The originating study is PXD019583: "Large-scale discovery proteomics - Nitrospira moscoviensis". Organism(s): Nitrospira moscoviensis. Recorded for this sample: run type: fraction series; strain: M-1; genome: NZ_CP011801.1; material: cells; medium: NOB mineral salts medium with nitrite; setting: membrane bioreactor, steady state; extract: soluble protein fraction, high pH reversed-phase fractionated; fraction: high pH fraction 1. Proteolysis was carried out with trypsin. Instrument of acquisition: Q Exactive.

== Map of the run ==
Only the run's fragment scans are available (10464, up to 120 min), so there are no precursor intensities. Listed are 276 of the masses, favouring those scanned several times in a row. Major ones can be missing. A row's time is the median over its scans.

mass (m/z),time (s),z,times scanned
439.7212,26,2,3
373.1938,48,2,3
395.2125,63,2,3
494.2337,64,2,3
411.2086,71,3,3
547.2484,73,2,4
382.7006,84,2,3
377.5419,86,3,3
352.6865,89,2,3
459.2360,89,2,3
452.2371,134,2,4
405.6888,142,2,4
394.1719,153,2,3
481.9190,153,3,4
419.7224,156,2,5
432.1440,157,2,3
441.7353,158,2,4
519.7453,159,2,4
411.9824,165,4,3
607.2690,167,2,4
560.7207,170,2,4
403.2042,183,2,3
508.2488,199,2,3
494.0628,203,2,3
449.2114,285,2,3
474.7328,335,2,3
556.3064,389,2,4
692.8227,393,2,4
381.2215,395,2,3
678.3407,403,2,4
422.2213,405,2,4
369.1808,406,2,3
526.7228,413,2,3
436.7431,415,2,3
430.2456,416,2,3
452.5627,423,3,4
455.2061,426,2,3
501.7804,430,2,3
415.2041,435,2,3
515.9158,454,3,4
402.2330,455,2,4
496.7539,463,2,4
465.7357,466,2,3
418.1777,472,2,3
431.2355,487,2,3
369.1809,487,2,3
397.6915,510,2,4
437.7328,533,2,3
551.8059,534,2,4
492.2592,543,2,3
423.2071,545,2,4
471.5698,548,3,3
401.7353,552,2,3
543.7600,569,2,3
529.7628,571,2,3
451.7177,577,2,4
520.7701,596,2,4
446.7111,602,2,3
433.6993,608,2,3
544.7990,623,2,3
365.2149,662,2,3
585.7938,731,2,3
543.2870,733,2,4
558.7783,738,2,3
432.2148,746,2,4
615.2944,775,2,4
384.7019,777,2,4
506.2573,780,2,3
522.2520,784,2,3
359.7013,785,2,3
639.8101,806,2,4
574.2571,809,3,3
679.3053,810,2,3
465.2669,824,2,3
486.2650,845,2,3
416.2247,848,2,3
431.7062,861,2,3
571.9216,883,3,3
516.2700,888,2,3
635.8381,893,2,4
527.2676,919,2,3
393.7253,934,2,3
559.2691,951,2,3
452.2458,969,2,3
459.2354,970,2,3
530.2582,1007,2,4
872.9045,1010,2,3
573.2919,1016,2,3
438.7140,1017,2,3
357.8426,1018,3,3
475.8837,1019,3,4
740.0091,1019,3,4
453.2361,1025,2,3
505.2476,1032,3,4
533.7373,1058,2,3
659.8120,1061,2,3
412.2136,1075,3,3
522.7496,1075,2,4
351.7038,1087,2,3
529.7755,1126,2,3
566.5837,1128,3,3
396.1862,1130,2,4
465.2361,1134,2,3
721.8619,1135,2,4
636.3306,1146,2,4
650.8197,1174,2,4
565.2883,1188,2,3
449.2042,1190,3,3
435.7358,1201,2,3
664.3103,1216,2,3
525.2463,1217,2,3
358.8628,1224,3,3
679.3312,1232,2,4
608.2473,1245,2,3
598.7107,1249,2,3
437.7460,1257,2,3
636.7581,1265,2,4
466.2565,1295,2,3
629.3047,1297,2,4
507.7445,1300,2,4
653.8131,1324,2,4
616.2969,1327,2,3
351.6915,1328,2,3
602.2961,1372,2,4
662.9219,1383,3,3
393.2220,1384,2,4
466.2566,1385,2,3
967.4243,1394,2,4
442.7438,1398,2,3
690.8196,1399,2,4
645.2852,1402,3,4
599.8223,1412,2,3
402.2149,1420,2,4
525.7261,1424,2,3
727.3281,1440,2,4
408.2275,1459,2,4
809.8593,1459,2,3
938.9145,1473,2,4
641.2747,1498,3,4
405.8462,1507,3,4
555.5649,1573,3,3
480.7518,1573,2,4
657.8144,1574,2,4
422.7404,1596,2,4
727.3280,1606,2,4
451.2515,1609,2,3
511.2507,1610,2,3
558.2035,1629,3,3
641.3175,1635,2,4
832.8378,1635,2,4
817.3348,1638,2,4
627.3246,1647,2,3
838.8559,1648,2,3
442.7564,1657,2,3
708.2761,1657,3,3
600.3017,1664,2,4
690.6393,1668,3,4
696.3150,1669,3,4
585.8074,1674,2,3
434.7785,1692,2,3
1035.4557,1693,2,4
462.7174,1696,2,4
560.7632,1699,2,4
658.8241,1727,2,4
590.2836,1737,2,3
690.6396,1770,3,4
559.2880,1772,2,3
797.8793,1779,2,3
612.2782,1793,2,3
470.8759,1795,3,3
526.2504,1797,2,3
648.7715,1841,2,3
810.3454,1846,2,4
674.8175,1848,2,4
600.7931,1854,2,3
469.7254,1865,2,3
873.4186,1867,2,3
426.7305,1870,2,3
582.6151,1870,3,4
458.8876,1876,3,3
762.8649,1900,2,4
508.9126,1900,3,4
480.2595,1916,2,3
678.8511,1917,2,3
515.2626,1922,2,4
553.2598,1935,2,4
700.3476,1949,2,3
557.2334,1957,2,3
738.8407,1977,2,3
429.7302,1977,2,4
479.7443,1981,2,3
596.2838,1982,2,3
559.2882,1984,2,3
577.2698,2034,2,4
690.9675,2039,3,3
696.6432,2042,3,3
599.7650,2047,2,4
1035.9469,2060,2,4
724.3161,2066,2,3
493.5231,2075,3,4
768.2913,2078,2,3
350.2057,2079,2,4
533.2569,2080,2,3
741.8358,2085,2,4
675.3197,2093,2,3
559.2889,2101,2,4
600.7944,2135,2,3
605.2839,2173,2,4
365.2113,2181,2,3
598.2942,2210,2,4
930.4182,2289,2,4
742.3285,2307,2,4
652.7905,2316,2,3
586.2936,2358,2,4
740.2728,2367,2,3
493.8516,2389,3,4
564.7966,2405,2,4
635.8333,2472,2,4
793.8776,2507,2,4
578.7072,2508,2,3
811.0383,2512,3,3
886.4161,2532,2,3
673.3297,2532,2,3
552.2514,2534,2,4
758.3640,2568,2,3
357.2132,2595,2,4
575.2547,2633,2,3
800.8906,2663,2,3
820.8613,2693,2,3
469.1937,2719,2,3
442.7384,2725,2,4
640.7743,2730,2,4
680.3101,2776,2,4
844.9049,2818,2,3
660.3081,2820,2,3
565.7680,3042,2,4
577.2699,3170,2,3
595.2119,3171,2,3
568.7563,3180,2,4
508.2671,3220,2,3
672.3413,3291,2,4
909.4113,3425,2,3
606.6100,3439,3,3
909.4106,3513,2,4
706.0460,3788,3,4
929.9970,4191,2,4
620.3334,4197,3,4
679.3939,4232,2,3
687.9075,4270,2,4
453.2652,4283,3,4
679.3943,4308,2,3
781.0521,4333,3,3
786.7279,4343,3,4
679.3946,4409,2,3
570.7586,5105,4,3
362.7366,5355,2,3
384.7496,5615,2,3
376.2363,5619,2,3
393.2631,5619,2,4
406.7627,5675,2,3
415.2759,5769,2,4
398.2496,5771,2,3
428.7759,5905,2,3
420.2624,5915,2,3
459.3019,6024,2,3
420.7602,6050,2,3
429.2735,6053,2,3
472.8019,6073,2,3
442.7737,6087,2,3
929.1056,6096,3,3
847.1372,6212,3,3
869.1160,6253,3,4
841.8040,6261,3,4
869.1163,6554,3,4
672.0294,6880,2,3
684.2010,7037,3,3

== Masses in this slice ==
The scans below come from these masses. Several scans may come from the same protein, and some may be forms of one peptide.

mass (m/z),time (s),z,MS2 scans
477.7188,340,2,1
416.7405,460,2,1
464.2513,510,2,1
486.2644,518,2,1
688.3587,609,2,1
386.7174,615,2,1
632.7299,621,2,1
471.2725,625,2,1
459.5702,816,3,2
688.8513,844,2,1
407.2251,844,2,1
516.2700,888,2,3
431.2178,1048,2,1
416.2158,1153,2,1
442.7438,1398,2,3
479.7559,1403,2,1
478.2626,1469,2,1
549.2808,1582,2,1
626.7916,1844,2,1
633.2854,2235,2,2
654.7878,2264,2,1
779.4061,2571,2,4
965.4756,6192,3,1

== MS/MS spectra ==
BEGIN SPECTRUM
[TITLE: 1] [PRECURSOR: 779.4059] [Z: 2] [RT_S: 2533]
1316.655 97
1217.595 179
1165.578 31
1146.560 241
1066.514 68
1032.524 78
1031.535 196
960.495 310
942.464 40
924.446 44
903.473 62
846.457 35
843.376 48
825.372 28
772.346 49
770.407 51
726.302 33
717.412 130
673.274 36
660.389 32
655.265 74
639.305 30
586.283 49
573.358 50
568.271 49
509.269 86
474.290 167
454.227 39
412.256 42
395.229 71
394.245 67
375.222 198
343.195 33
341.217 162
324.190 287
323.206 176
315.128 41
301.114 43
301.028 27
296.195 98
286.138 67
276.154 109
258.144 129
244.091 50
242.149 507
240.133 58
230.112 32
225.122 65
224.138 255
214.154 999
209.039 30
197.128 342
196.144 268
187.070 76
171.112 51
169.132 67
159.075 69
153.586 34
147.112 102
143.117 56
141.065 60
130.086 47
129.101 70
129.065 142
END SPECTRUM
Sequences that fit:
1. QIVAN[Deamidated]AGGEGSVVVEK | 99%
Assignments:
y1 +K: 147.112
y2 +E: 276.154
y3 +V: 375.222
y4 +V: 474.290
y5 +V: 573.358
y6 +S: 660.389
y7 +G: 717.412
y8 +E: 846.457
y9 +G: 903.473
y10 +G: 960.495
y11 +A: 1031.535
y12 +N[Deamidated]: 1146.560
y13 +A: 1217.595
y14 +V: 1316.655
b2 +QI: 242.149
b3 +V: 341.217
b4 +A: 412.256
y1-H2O: 129.101
y1-NH3: 130.086
y2-H2O: 258.144
b2-H2O: 224.138
b2-NH3: 225.122
b3-H2O: 323.206
b3-NH3: 324.190
b4-H2O: 394.245
b4-NH3: 395.229
b5-H2O: 509.269
b12-H2O: 1066.514
b13-H2O: 1165.578
a2: 214.154
precursor-H2O^2: 770.407
internal-AG: 129.065
internal-VA-CO: 143.117
internal-AN[Deamidated]-CO: 159.075
internal-VA: 171.112
internal-AN[Deamidated]: 187.070
internal-N[Deamidated]AG: 244.091
internal-VAN[Deamidated]: 286.138
internal-N[Deamidated]AGG: 301.114
internal-AN[Deamidated]AG: 315.128
internal-GSVV: 343.195

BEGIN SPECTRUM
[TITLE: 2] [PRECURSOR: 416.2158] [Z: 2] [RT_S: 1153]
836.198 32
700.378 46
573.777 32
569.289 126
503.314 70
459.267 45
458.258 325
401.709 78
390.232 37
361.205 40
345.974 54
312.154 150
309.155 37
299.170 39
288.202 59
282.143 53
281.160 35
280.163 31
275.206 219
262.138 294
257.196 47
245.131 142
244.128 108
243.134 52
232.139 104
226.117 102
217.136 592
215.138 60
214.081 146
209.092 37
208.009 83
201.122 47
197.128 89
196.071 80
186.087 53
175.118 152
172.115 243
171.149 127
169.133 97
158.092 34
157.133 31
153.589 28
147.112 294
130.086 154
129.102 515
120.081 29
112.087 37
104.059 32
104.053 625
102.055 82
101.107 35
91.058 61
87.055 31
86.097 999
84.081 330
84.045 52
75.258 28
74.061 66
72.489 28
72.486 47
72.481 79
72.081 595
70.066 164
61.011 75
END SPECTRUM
Sequences that fit:
1. MLEPVDK | 99%
Assignments:
y1 +K: 147.112
y2 +D: 262.138
y3 +V: 361.205
y4 +P: 458.258
y6 +LE: 700.378
b2 +ML: 245.131
y1-H2O: 129.102
y1-NH3: 130.086
y2-H2O: 244.128
y5-H2O: 569.289
a2: 217.136
internal-PV-CO: 169.133
internal-PV: 197.128
internal-LE-CO: 215.138
internal-LE: 243.134
internal-PVD: 312.154
immonium P: 70.066
immonium V: 72.081
immonium E-H2O: 84.045
immonium K-NH3: 84.081
immonium L/I: 86.097
immonium K: 101.107
immonium E: 102.055
immonium M: 104.053

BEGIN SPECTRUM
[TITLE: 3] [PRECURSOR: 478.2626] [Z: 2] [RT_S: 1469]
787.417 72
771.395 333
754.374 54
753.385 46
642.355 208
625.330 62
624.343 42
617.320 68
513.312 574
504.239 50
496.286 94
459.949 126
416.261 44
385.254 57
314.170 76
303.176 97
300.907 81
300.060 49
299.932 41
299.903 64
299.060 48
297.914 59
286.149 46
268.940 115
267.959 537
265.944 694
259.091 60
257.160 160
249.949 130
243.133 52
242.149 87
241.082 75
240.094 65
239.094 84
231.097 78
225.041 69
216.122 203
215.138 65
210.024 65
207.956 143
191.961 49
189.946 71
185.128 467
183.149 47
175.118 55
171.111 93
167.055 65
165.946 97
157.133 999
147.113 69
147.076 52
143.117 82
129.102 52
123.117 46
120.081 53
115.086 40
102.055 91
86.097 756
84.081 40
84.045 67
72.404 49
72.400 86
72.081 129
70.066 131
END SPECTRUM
Sequences that fit:
1. ALEEPIRQ | 99%
Assignments:
y1 +Q: 147.076
y2 +R: 303.176
y3 +I: 416.261
y4 +P: 513.312
y4^2: 257.160
y5 +E: 642.355
y6 +E: 771.395
b2 +AL: 185.128
b3 +E: 314.170
y2-NH3: 286.149
y4-NH3: 496.286
y5-H2O: 624.343
y5-NH3: 625.330
y6-H2O: 753.385
y6-NH3: 754.374
a2: 157.133
internal-LE-CO: 215.138
internal-EE-CO: 231.097
internal-EE-H2O: 241.082
internal-LE: 243.133
internal-EE: 259.091
immonium P: 70.066
immonium E-H2O: 84.045
immonium L/I: 86.097
immonium E: 102.055

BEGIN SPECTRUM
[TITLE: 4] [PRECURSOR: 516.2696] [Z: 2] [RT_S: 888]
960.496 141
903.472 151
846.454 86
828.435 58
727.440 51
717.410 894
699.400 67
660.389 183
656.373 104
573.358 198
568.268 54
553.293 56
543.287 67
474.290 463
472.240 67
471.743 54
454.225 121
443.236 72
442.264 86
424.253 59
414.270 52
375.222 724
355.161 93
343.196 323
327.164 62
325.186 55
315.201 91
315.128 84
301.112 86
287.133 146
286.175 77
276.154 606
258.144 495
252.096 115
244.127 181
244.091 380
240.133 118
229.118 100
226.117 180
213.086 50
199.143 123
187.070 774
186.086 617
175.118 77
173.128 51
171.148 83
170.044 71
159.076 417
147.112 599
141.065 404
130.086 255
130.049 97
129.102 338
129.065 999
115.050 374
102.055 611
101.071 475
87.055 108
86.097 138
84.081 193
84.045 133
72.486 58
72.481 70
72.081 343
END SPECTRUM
Relative to scan 1, this peptide measures about 526.27 Da lighter. The peaks in common include scan 1's y3, y4, y5, y6, y7, y8, y9 and y10.
Sequences that fit:
1. AGGEGSVVVEK | 99%
Assignments:
y1 +K: 147.112
y2 +E: 276.154
y3 +V: 375.222
y4 +V: 474.290
y5 +V: 573.358
y6 +S: 660.389
y7 +G: 717.410
y8 +E: 846.454
y9 +G: 903.472
y10 +G: 960.496
b2 +AG: 129.065
b3 +G: 186.086
b4 +E: 315.128
y1-H2O: 129.102
y1-NH3: 130.086
y2-H2O: 258.144
y7-H2O: 699.400
y8-H2O: 828.435
y9-H2O^2: 443.236
y10-H2O^2: 471.743
y10-NH3^2: 472.240
a2: 101.071
a4: 287.133
internal-GG-CO: 87.055
internal-GG: 115.050
internal-GE-CO: 159.076
internal-VV-CO: 171.148
internal-GE: 187.070
internal-VV: 199.143
internal-GSV-H2O: 226.117
internal-VE: 229.118
internal-GGE: 244.091
internal-GSV: 244.127
internal-SVV: 286.175
internal-GGEG: 301.112
internal-GSVV: 343.196
immonium V: 72.081
immonium E-H2O: 84.045
immonium K-NH3: 84.081
immonium E: 102.055

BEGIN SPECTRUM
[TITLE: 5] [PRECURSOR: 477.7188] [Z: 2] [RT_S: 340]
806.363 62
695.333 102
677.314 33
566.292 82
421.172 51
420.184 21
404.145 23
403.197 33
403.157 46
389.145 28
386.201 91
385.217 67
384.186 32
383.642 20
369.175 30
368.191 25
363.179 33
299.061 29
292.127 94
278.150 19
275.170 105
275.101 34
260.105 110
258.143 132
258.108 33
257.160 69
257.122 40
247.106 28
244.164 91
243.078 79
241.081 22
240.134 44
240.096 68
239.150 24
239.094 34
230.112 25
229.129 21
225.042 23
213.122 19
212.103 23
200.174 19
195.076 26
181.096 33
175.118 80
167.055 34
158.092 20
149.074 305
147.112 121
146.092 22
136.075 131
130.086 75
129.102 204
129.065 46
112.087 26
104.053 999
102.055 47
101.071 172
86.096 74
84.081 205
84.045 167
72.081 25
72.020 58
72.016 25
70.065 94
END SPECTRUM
Sequences that fit:
1. MQEYQQK | 85%
2. something unlisted | 15%
Assignments:
y1 +K: 147.112
y2 +Q: 275.170
y4 +YQ: 566.292
y5 +E: 695.333
b2 +MQ: 260.105
b3 +E: 389.145
y1-H2O: 129.102
y1-NH3: 130.086
y2-H2O: 257.160
y2-NH3: 258.143
y3-H2O: 385.217
y3-NH3: 386.201
y6-NH3: 806.363
y6-H2O^2: 403.197
b2-NH3: 243.078
internal-QQ-CO: 229.129
internal-QE-CO: 230.112
internal-QE-H2O: 240.096
internal-QQ: 257.122
internal-QE: 258.108
internal-YQ: 292.127
internal-QEY-H2O: 403.157
internal-YQQ: 420.184
internal-QEY: 421.172
immonium E-H2O: 84.045
immonium K-NH3: 84.081
immonium Q: 101.071
immonium E: 102.055
immonium M: 104.053
immonium Y: 136.075

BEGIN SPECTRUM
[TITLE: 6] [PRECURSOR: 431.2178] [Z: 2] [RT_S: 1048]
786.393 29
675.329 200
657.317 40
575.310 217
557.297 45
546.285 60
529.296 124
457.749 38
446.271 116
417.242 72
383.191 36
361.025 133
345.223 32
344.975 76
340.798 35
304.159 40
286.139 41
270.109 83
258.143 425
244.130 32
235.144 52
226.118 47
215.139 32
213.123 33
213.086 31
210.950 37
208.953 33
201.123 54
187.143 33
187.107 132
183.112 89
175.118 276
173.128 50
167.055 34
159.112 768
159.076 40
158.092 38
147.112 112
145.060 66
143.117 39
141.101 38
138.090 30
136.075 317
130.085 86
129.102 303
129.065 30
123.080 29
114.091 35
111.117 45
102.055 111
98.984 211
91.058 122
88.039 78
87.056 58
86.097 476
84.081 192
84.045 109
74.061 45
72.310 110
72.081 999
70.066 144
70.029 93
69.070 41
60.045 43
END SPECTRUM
Sequences that fit:
1. SVEELER | 98%
Assignments:
y1 +R: 175.118
y2 +E: 304.159
y3 +L: 417.242
y4 +E: 546.285
y5 +E: 675.329
b2 +SV: 187.107
y1-NH3: 158.092
y5-H2O: 657.317
a1: 60.045
a2: 159.112
immonium V: 72.081
immonium E-H2O: 84.045
immonium L/I: 86.097
immonium E: 102.055

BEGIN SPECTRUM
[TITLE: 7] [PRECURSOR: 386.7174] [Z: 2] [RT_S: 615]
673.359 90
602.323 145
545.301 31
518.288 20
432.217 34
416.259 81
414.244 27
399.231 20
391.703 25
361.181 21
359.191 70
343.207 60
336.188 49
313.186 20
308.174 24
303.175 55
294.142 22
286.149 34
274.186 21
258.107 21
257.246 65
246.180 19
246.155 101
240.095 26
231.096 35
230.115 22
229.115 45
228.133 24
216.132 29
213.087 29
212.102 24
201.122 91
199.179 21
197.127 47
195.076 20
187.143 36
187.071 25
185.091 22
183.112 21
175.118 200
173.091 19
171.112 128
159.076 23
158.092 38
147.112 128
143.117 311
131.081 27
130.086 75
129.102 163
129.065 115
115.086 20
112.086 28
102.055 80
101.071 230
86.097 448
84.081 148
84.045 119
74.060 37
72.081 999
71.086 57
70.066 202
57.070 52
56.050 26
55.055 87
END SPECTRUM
Sequences that fit:
1. VAGEIGAR | 99%
Assignments:
y1 +R: 175.118
y2 +A: 246.155
y3 +G: 303.175
y4 +I: 416.259
y5 +E: 545.301
y6 +G: 602.323
y7 +A: 673.359
b2 +VA: 171.112
b3 +G: 228.133
y1-NH3: 158.092
y3-NH3: 286.149
y4-NH3: 399.231
a2: 143.117
internal-AG-CO: 101.071
internal-AG: 129.065
internal-GE-CO: 159.076
internal-GE: 187.071
internal-AGE-H2O: 240.095
internal-AGE: 258.107
immonium V: 72.081
immonium E-H2O: 84.045
immonium L/I: 86.097
immonium E: 102.055
immonium R-NH3: 112.086

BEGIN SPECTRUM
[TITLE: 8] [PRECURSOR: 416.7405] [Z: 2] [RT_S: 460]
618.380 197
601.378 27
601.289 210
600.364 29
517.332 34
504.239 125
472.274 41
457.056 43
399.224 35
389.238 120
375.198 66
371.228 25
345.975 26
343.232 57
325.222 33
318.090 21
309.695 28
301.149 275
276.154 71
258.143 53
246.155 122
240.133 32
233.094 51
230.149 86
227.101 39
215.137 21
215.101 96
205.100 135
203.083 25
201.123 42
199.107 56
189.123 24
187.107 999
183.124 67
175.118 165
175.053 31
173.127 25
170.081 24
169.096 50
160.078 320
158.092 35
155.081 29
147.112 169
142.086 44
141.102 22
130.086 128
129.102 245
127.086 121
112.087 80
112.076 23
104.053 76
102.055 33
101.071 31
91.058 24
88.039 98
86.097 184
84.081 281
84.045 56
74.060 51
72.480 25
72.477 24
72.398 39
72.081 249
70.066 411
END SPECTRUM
Sequences that fit:
1. DVTKLEK | 98%
Assignments:
y1 +K: 147.112
y2 +E: 276.154
y3 +L: 389.238
y4 +K: 517.332
y5 +T: 618.380
y5^2: 309.695
b2 +DV: 215.101
y1-H2O: 129.102
y1-NH3: 130.086
y2-H2O: 258.143
y3-H2O: 371.228
y5-H2O: 600.364
a1: 88.039
a2: 187.107
internal-TKL-H2O: 325.222
internal-TKL: 343.232
internal-TKLE: 472.274
immonium V: 72.081
immonium T: 74.060
immonium E-H2O: 84.045
immonium K-NH3: 84.081
immonium L/I: 86.097
immonium E: 102.055

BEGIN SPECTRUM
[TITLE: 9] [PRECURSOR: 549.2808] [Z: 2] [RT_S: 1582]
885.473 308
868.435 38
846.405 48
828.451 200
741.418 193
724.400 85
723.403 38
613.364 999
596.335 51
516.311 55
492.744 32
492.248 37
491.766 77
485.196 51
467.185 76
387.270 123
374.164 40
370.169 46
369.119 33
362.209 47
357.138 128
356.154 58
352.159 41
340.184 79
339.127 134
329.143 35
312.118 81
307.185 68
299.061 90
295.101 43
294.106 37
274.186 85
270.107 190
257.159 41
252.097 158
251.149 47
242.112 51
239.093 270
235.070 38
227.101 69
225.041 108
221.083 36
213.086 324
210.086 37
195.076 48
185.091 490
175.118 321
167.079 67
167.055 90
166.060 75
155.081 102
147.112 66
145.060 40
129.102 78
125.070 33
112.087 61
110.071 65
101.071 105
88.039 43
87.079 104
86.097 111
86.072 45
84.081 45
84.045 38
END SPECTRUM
Sequences that fit:
1. DPGSQPEIVR | 99%
Assignments:
y1 +R: 175.118
y2 +V: 274.186
y3 +I: 387.270
y4 +E: 516.311
y5 +P: 613.364
y5^2: 307.185
y6 +Q: 741.418
y7 +S: 828.451
y8 +G: 885.473
y9^2 +P: 491.766
b2 +DP: 213.086
b3 +G: 270.107
b4 +S: 357.138
b5 +Q: 485.196
y2-NH3: 257.159
y5-NH3: 596.335
y6-H2O: 723.403
y6-NH3: 724.400
y6-H2O^2: 362.209
b2-H2O: 195.076
b3-H2O: 252.097
b4-H2O: 339.127
b5-H2O: 467.185
a1: 88.039
a2: 185.091
a3: 242.112
a4: 329.143
internal-GS: 145.060
internal-PG: 155.081
internal-PE: 227.101
internal-PEI: 340.184
internal-PGSQ: 370.169
immonium E-H2O: 84.045
immonium L/I: 86.097
immonium Q: 101.071
immonium R-NH3: 112.087

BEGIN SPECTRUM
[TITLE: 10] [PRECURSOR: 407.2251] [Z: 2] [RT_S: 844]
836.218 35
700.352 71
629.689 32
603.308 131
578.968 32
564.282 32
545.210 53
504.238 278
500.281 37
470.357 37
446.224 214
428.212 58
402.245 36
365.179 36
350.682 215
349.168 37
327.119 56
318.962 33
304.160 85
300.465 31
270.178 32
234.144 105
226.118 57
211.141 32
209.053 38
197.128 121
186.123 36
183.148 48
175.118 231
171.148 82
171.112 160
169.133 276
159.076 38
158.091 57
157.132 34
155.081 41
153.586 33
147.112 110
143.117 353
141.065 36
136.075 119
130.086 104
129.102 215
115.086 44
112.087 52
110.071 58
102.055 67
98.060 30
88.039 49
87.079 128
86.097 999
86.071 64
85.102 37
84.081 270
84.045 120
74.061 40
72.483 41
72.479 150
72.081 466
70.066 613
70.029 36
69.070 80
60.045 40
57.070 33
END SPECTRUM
Sequences that fit:
1. IPVAEER | 60%
2. something unlisted | 40%
Assignments:
y1 +R: 175.118
y2 +E: 304.160
y4 +AE: 504.238
y5 +V: 603.308
y6 +P: 700.352
y6^2: 350.682
b2 +IP: 211.141
y1-NH3: 158.091
a2: 183.148
internal-VA-CO: 143.117
internal-PV-CO: 169.133
internal-VA: 171.112
internal-PV: 197.128
immonium P: 70.066
immonium V: 72.081
immonium E-H2O: 84.045
immonium L/I: 86.097
immonium E: 102.055
immonium R-NH3: 112.087

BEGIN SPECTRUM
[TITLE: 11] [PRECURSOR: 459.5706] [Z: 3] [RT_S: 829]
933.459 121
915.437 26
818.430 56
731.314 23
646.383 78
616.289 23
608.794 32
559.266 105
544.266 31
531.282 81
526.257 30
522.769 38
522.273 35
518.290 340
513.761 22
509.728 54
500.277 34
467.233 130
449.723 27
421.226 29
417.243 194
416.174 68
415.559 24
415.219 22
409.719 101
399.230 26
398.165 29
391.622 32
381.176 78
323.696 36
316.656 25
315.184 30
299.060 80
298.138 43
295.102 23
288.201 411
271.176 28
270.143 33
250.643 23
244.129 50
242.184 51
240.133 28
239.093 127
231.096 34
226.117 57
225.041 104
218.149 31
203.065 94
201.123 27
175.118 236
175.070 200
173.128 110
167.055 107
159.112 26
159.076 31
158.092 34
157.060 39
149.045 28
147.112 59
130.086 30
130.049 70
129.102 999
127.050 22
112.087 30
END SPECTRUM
Sequences that fit:
1. DSLKN[Deamidated]GDKTEIR | 99%
Assignments:
y1 +R: 175.118
y2 +I: 288.201
y3 +E: 417.243
y4 +T: 518.290
y5 +K: 646.383
y5^2: 323.696
y7 +GD: 818.430
y7^2: 409.719
y8 +N[Deamidated]: 933.459
y8^2: 467.233
y9^2 +K: 531.282
y11^3 +SL: 421.226
b2 +DS: 203.065
b5 +LKN[Deamidated]: 559.266
b6 +G: 616.289
b7 +D: 731.314
y1-NH3: 158.092
y2-NH3: 271.176
y3-H2O: 399.230
y4-H2O: 500.277
y4-H2O^2: 250.643
y5-NH3^2: 315.184
y9-H2O^2: 522.273
y9-NH3^2: 522.769
b3-H2O: 298.138
a2: 175.070
internal-SL-CO: 173.128
internal-SL: 201.123
internal-TE: 231.096
internal-LK: 242.184
internal-KN[Deamidated]: 244.129
internal-KN[Deamidated]GD: 416.174
immonium R-NH3: 112.087

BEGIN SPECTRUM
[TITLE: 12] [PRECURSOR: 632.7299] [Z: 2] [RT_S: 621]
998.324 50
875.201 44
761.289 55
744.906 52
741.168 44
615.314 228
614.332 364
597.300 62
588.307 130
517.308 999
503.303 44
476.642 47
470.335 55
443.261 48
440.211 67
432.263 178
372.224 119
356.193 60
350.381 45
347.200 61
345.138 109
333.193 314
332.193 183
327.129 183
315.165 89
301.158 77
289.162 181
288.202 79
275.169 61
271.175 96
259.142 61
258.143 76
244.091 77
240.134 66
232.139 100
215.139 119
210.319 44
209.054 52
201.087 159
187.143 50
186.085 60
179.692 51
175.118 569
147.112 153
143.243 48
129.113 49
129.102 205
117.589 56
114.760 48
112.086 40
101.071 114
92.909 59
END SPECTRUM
Sequences that fit: unassigned

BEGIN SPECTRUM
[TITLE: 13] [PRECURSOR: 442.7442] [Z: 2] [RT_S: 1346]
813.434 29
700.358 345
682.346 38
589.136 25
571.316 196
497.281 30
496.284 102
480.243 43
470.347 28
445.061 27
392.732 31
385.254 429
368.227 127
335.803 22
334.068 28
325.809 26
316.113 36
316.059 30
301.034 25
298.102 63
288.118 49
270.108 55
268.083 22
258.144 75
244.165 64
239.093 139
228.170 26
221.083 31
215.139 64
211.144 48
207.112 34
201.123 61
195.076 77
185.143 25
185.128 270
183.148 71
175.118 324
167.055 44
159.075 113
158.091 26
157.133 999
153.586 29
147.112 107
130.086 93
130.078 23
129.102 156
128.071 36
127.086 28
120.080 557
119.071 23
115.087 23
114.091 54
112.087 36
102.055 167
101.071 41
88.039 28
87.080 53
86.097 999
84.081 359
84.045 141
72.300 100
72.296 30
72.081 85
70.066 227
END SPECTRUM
Compared with scan 3, the neutral mass is about 71.04 Da lighter. Recurring here: scan 3's b2. Moved by the same mass: that scan's y5 to 571.316 (y4 here), y6 to 700.358 (y5 here).
Sequences that fit:
1. ALEE[Carbamidomethyl]PIR | 70%
2. ALE[Carbamidomethyl]EPIR | 5%
3. something unlisted | 25%
The doubt is over which residue is modified.
Assignments (top candidate):
y1 +R: 175.118
y3 +PI: 385.254
y4 +E[Carbamidomethyl]: 571.316
y5 +E: 700.358
y6 +L: 813.434
b2 +AL: 185.128
y1-NH3: 158.091
y3-NH3: 368.227
y5-H2O: 682.346
a2: 157.133
internal-PI-CO: 183.148
internal-PI: 211.144
internal-EE[Carbamidomethyl]-CO: 288.118
internal-EE[Carbamidomethyl]-H2O: 298.102
internal-EE[Carbamidomethyl]: 316.113
immonium P: 70.066
immonium E-H2O: 84.045
immonium L/I: 86.097
immonium E: 102.055
immonium R-NH3: 112.087

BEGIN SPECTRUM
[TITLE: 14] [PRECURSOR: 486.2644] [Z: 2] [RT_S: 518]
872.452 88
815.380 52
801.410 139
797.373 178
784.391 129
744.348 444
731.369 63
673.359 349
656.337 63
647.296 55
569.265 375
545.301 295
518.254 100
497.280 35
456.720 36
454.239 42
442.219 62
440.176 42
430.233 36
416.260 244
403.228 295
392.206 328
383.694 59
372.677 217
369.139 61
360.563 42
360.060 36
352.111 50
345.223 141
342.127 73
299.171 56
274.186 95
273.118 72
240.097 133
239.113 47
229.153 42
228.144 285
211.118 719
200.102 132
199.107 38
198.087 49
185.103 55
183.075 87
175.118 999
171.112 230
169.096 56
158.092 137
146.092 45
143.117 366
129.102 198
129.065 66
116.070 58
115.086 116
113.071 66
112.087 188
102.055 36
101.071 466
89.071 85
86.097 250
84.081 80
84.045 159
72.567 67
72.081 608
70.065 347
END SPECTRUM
Sequences that fit:
1. VAQQEAAVR | 99%
Assignments:
y1 +R: 175.118
y2 +V: 274.186
y3 +A: 345.223
y4 +A: 416.260
y5 +E: 545.301
y6 +Q: 673.359
y7 +Q: 801.410
y8 +A: 872.452
b2 +VA: 171.112
b3 +Q: 299.171
y1-NH3: 158.092
y6-NH3: 656.337
y7-NH3: 784.391
y7-H2O^2: 392.206
a2: 143.117
internal-AQ: 200.102
immonium V: 72.081
immonium E-H2O: 84.045
immonium Q: 101.071
immonium E: 102.055
immonium R-NH3: 112.087
Likely also present: ARPEDIDR (2+, m/z 486.25): b2 228.144, y3 403.228, b4 454.239, y4 518.254, b5 569.265, y5 647.296, y6 744.348, b7 797.373

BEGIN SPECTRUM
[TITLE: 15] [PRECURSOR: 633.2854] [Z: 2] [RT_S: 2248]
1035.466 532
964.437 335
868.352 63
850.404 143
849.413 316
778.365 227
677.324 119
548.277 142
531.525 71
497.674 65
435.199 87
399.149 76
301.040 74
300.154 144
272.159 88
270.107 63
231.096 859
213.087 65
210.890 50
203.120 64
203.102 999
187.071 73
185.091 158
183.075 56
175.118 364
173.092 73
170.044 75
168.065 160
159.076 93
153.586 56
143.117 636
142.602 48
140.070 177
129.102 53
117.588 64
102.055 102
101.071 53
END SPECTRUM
Sequences that fit:
1. TEADATEIMER | 99%
Assignments:
y1 +R: 175.118
y3 +ME: 435.199
y4 +I: 548.277
y5 +E: 677.324
y6 +T: 778.365
y7 +A: 849.413
y8 +D: 964.437
y9 +A: 1035.466
b2 +TE: 231.096
b2-H2O: 213.087
b4-H2O: 399.149
a2: 203.102
internal-AD-CO: 159.076
internal-AT: 173.092
internal-AD: 187.071
immonium E: 102.055

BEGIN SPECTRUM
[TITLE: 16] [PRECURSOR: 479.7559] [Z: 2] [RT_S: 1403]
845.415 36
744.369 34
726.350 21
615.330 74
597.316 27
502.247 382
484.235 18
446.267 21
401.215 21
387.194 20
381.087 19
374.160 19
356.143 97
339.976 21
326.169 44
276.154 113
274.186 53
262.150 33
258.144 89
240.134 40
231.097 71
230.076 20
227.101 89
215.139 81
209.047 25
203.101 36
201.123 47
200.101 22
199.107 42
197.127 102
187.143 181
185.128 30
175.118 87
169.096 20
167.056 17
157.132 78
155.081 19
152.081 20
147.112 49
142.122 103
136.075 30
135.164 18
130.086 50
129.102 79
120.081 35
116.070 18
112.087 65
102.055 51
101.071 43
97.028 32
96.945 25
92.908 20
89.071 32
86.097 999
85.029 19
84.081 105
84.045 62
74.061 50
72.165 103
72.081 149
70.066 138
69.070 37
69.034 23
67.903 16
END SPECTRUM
Sequences that fit:
1. ITEIPEEK | 99%
Assignments:
y1 +K: 147.112
y2 +E: 276.154
y4 +PE: 502.247
y5 +I: 615.330
y6 +E: 744.369
y7 +T: 845.415
b2 +IT: 215.139
y1-H2O: 129.102
y1-NH3: 130.086
y2-H2O: 258.144
y3-H2O: 387.194
y4-H2O: 484.235
y5-H2O: 597.316
y6-H2O: 726.350
b2-H2O: 197.127
b3-H2O: 326.169
a2: 187.143
internal-PE-CO: 199.107
internal-TE-CO: 203.101
internal-PE: 227.101
internal-TE: 231.097
internal-PEE: 356.143
immonium P: 70.066
immonium T: 74.061
immonium E-H2O: 84.045
immonium K-NH3: 84.081
immonium L/I: 86.097
immonium E: 102.055

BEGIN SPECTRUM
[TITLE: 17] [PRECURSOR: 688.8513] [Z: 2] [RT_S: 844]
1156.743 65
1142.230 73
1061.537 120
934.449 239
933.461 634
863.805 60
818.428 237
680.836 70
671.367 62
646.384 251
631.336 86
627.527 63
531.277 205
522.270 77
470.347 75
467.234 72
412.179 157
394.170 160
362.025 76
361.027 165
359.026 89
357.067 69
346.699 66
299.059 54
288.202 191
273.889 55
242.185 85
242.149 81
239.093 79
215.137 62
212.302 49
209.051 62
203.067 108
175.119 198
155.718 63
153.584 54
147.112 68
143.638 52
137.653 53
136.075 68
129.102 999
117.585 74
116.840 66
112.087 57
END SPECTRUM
The same neutral mass as scan 11, in a different charge state and at about the same time. The peaks in common include that scan's b2, y1, y2, y5, y7, y8, y8^2 and y9^2.
Sequences that fit:
1. DSLKN[Deamidated]GDKTEIR | 99%
Assignments:
y1 +R: 175.119
y2 +I: 288.202
y5 +KTE: 646.384
y7 +GD: 818.428
y8 +N[Deamidated]: 933.461
y8^2: 467.234
y9^2 +K: 531.277
y11^2 +SL: 631.336
b2 +DS: 203.067
y9-H2O^2: 522.270
immonium R-NH3: 112.087

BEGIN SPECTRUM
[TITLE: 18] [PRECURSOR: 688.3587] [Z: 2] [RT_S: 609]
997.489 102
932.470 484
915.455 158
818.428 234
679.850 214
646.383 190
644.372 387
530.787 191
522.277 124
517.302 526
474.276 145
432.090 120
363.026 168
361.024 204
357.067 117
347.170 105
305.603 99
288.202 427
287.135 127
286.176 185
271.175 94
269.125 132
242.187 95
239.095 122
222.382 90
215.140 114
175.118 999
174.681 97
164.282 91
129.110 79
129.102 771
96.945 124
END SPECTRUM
Against scan 17, this peptide measures about 0.99 Da lighter. Recurring here: scan 17's y1, y2, y5 and y7. Shifted by that mass, divided by the ion's charge: that scan's y8 to 932.470, y9^2 to 530.787.
Sequences that fit:
1. DSLKNGDKTEIR | 95%
Assignments:
y1 +R: 175.118
y2 +I: 288.202
y5 +KTE: 646.383
y7 +GD: 818.428
y8 +N: 932.470
y9^2 +K: 530.787
y2-NH3: 271.175
y8-NH3: 915.455
y9-NH3^2: 522.277
precursor-NH3^2: 679.850
internal-LK: 242.187

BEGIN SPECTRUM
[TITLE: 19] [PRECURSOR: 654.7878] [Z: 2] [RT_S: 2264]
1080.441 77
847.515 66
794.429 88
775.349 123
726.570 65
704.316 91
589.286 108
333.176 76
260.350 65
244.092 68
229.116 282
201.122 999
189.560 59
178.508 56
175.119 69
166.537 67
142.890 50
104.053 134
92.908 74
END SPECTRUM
Sequences that fit:
1. DISSMADGAQDAK | 90%
Assignments:
y3 +DAK: 333.176
y6 +GAQ: 589.286
y7 +D: 704.316
y8 +A: 775.349
y11 +SSM: 1080.441
b2 +DI: 229.116
a2: 201.122
internal-QD: 244.092
immonium M: 104.053

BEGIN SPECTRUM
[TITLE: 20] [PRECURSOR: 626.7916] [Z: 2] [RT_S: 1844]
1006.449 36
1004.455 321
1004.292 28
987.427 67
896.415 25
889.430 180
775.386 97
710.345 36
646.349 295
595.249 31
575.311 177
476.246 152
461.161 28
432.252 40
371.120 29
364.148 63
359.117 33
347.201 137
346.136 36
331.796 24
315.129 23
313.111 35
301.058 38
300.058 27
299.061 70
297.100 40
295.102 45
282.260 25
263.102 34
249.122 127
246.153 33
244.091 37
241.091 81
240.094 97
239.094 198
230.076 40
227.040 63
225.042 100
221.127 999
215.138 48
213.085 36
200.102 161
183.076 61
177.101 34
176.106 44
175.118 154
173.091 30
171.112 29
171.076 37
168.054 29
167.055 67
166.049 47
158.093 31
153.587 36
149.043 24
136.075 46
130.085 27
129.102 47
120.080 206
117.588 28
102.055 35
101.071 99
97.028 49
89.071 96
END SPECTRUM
Sequences that fit:
1. TFDNEAVETAR | 99%
Assignments:
y1 +R: 175.118
y2 +A: 246.153
y3 +T: 347.201
y4 +E: 476.246
y5 +V: 575.311
y6 +A: 646.349
y7 +E: 775.386
y8 +N: 889.430
y9 +D: 1004.455
b2 +TF: 249.122
b3 +D: 364.148
y1-NH3: 158.093
y9-NH3: 987.427
b3-H2O: 346.136
b4-NH3: 461.161
a2: 221.127
internal-AV: 171.112
internal-TA: 173.091
internal-DN: 230.076
internal-NE: 244.091
internal-FD: 263.102
internal-NEA: 315.129
internal-DNE: 359.117
immonium E: 102.055
immonium F: 120.080

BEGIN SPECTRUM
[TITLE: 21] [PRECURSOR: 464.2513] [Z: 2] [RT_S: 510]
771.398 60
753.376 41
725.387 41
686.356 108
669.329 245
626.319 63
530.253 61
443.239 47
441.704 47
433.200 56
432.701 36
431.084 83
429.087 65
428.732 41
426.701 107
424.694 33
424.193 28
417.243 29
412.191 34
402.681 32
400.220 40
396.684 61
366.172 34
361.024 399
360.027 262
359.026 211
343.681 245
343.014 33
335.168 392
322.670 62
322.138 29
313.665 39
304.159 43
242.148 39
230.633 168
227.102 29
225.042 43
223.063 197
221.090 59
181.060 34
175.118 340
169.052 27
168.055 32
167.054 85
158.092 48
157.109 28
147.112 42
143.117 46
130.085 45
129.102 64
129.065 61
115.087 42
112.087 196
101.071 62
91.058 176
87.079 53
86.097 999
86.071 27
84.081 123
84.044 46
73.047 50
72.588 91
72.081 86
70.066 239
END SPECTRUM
Sequences that fit:
1. AGLPERER | 95%
Assignments:
y1 +R: 175.118
y2 +E: 304.159
y5 +PER: 686.356
y5^2: 343.681
y6^2 +L: 400.220
y7^2 +G: 428.732
b2 +AG: 129.065
b3 +L: 242.148
b7: 753.376
y1-H2O: 157.109
y1-NH3: 158.092
y3-NH3: 443.239
y5-NH3: 669.329
y5-NH3^2: 335.168
a2: 101.071
a7: 725.387
internal-PE: 227.102
immonium P: 70.066
immonium E-H2O: 84.044
immonium L/I: 86.097
immonium R-NH3: 112.087

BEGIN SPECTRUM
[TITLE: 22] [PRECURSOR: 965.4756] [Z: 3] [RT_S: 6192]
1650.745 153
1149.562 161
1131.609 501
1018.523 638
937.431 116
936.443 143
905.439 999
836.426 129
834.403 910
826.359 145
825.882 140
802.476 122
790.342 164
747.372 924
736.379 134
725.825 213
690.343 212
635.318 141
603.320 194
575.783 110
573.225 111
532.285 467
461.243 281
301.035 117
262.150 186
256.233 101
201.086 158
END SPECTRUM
Sequences that fit:
1. YMGGLLTAENVDDAEAIIIASGSAAAQSR | 99%
Assignments:
y2 +SR: 262.150
y4 +AQ: 461.243
y5 +A: 532.285
y6 +A: 603.320
y7 +S: 690.343
y8 +G: 747.372
y9 +S: 834.403
y10 +A: 905.439
y11 +I: 1018.523
y12 +I: 1131.609
b6: 635.318
b7 +T: 736.379
b9 +AE: 936.443
b11 +NV: 1149.562
b16: 1650.745
internal-AE: 201.086

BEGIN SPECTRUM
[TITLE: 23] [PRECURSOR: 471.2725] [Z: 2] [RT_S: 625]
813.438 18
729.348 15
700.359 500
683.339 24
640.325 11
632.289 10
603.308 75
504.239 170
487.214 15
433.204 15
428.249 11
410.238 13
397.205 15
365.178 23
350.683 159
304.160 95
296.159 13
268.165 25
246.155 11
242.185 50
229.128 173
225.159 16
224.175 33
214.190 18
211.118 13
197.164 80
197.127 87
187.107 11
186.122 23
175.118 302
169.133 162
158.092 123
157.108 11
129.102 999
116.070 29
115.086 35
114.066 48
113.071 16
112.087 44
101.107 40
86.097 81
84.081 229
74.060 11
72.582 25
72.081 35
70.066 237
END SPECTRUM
Sequences that fit:
1. KIPVAEER | 99%
Assignments:
y1 +R: 175.118
y2 +E: 304.160
y3 +E: 433.204
y4 +A: 504.239
y5 +V: 603.308
y6 +P: 700.359
y6^2: 350.683
y7 +I: 813.438
b2 +KI: 242.185
y1-H2O: 157.108
y1-NH3: 158.092
y4-NH3: 487.214
y6-NH3: 683.339
b2-H2O: 224.175
b2-NH3: 225.159
a1: 101.107
a2: 214.190
internal-PV-CO: 169.133
internal-PV: 197.127
internal-PVA: 268.165
internal-PVAE: 397.205
immonium P: 70.066
immonium V: 72.081
immonium K-NH3: 84.081
immonium L/I: 86.097
immonium R-NH3: 112.087

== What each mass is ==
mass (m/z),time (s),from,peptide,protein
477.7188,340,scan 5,MQEYQQK,Putative Outer membrane chaperone Skp (Modular protein) (A0A0K2GG71)
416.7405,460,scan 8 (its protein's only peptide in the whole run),DVTKLEK,yvqK (rests on one peptide)
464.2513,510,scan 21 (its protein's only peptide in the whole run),AGLPERER,Uncharacterized protein (A0A0K2GI29) (rests on one peptide)
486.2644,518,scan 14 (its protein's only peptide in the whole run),VAQQEAAVR,Putative Acriflavine resistance protein acrA (A0A0K2G7T2) (rests on one peptide)
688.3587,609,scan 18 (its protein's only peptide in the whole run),DSLKNGDKTEIR,ihfB (rests on one peptide)
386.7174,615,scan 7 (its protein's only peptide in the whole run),VAGEIGAR,Asparagine synthetase domain-containing protein (A0A0K2GHW5) (rests on one peptide)
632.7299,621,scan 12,unassigned,-
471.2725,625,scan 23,KIPVAEER,ilvE
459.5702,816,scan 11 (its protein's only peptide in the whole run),DSLKN[Deamidated]GDKTEIR,ihfB (rests on one peptide)
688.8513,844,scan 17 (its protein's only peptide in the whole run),DSLKN[Deamidated]GDKTEIR,ihfB (rests on one peptide)
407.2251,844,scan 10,IPVAEER (uncertain),"ilvE, if the peptide is right"
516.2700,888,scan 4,AGGEGSVVVEK,groEL
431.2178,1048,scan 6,SVEELER,priA
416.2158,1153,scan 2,MLEPVDK,ilvE
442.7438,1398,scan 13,ALEE[Carbamidomethyl]PIR (uncertain),"groEL, if the peptide is right"
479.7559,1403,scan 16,ITEIPEEK,groEL
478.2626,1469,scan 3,ALEEPIRQ,groEL
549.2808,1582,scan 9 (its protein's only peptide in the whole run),DPGSQPEIVR,Right handed beta helix domain-containing protein (A0A0K2G816) (rests on one peptide)
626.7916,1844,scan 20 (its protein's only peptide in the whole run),TFDNEAVETAR,Putative Helicase (A0A0K2GFK9) (rests on one peptide)
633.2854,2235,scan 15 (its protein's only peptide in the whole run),TEADATEIMER,"Ferredoxin, 2Fe-2S (A0A0K2G9D9) (rests on one peptide)"
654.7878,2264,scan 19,DISSMADGAQDAK,priA
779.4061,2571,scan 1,QIVAN[Deamidated]AGGEGSVVVEK,groEL
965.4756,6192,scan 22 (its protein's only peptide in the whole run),YMGGLLTAENVDDAEAIIIASGSAAAQSR,forA (rests on one peptide)

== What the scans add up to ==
- Scans 1, 3, 4 and 16: 4 peptides of Chaperonin GroEL (groEL, A0A0K2G9S5). These scans cover residues 444-466 and 520-527 of its 545 residues. Scan 13 may belong here too.
- Scans 2 and 23: 2 peptides of Branched-chain-amino-acid aminotransferase (ilvE, A0A0K2GA12). These scans cover residues 1-7 and 231-238 of its 304 residues. Scan 10 may belong here too.
- Scans 6 and 19: 2 peptides of Probable replication restart protein PriA (priA, A0A0K2G6Q3). These scans cover residues 77-89 and 654-660 of its 679 residues.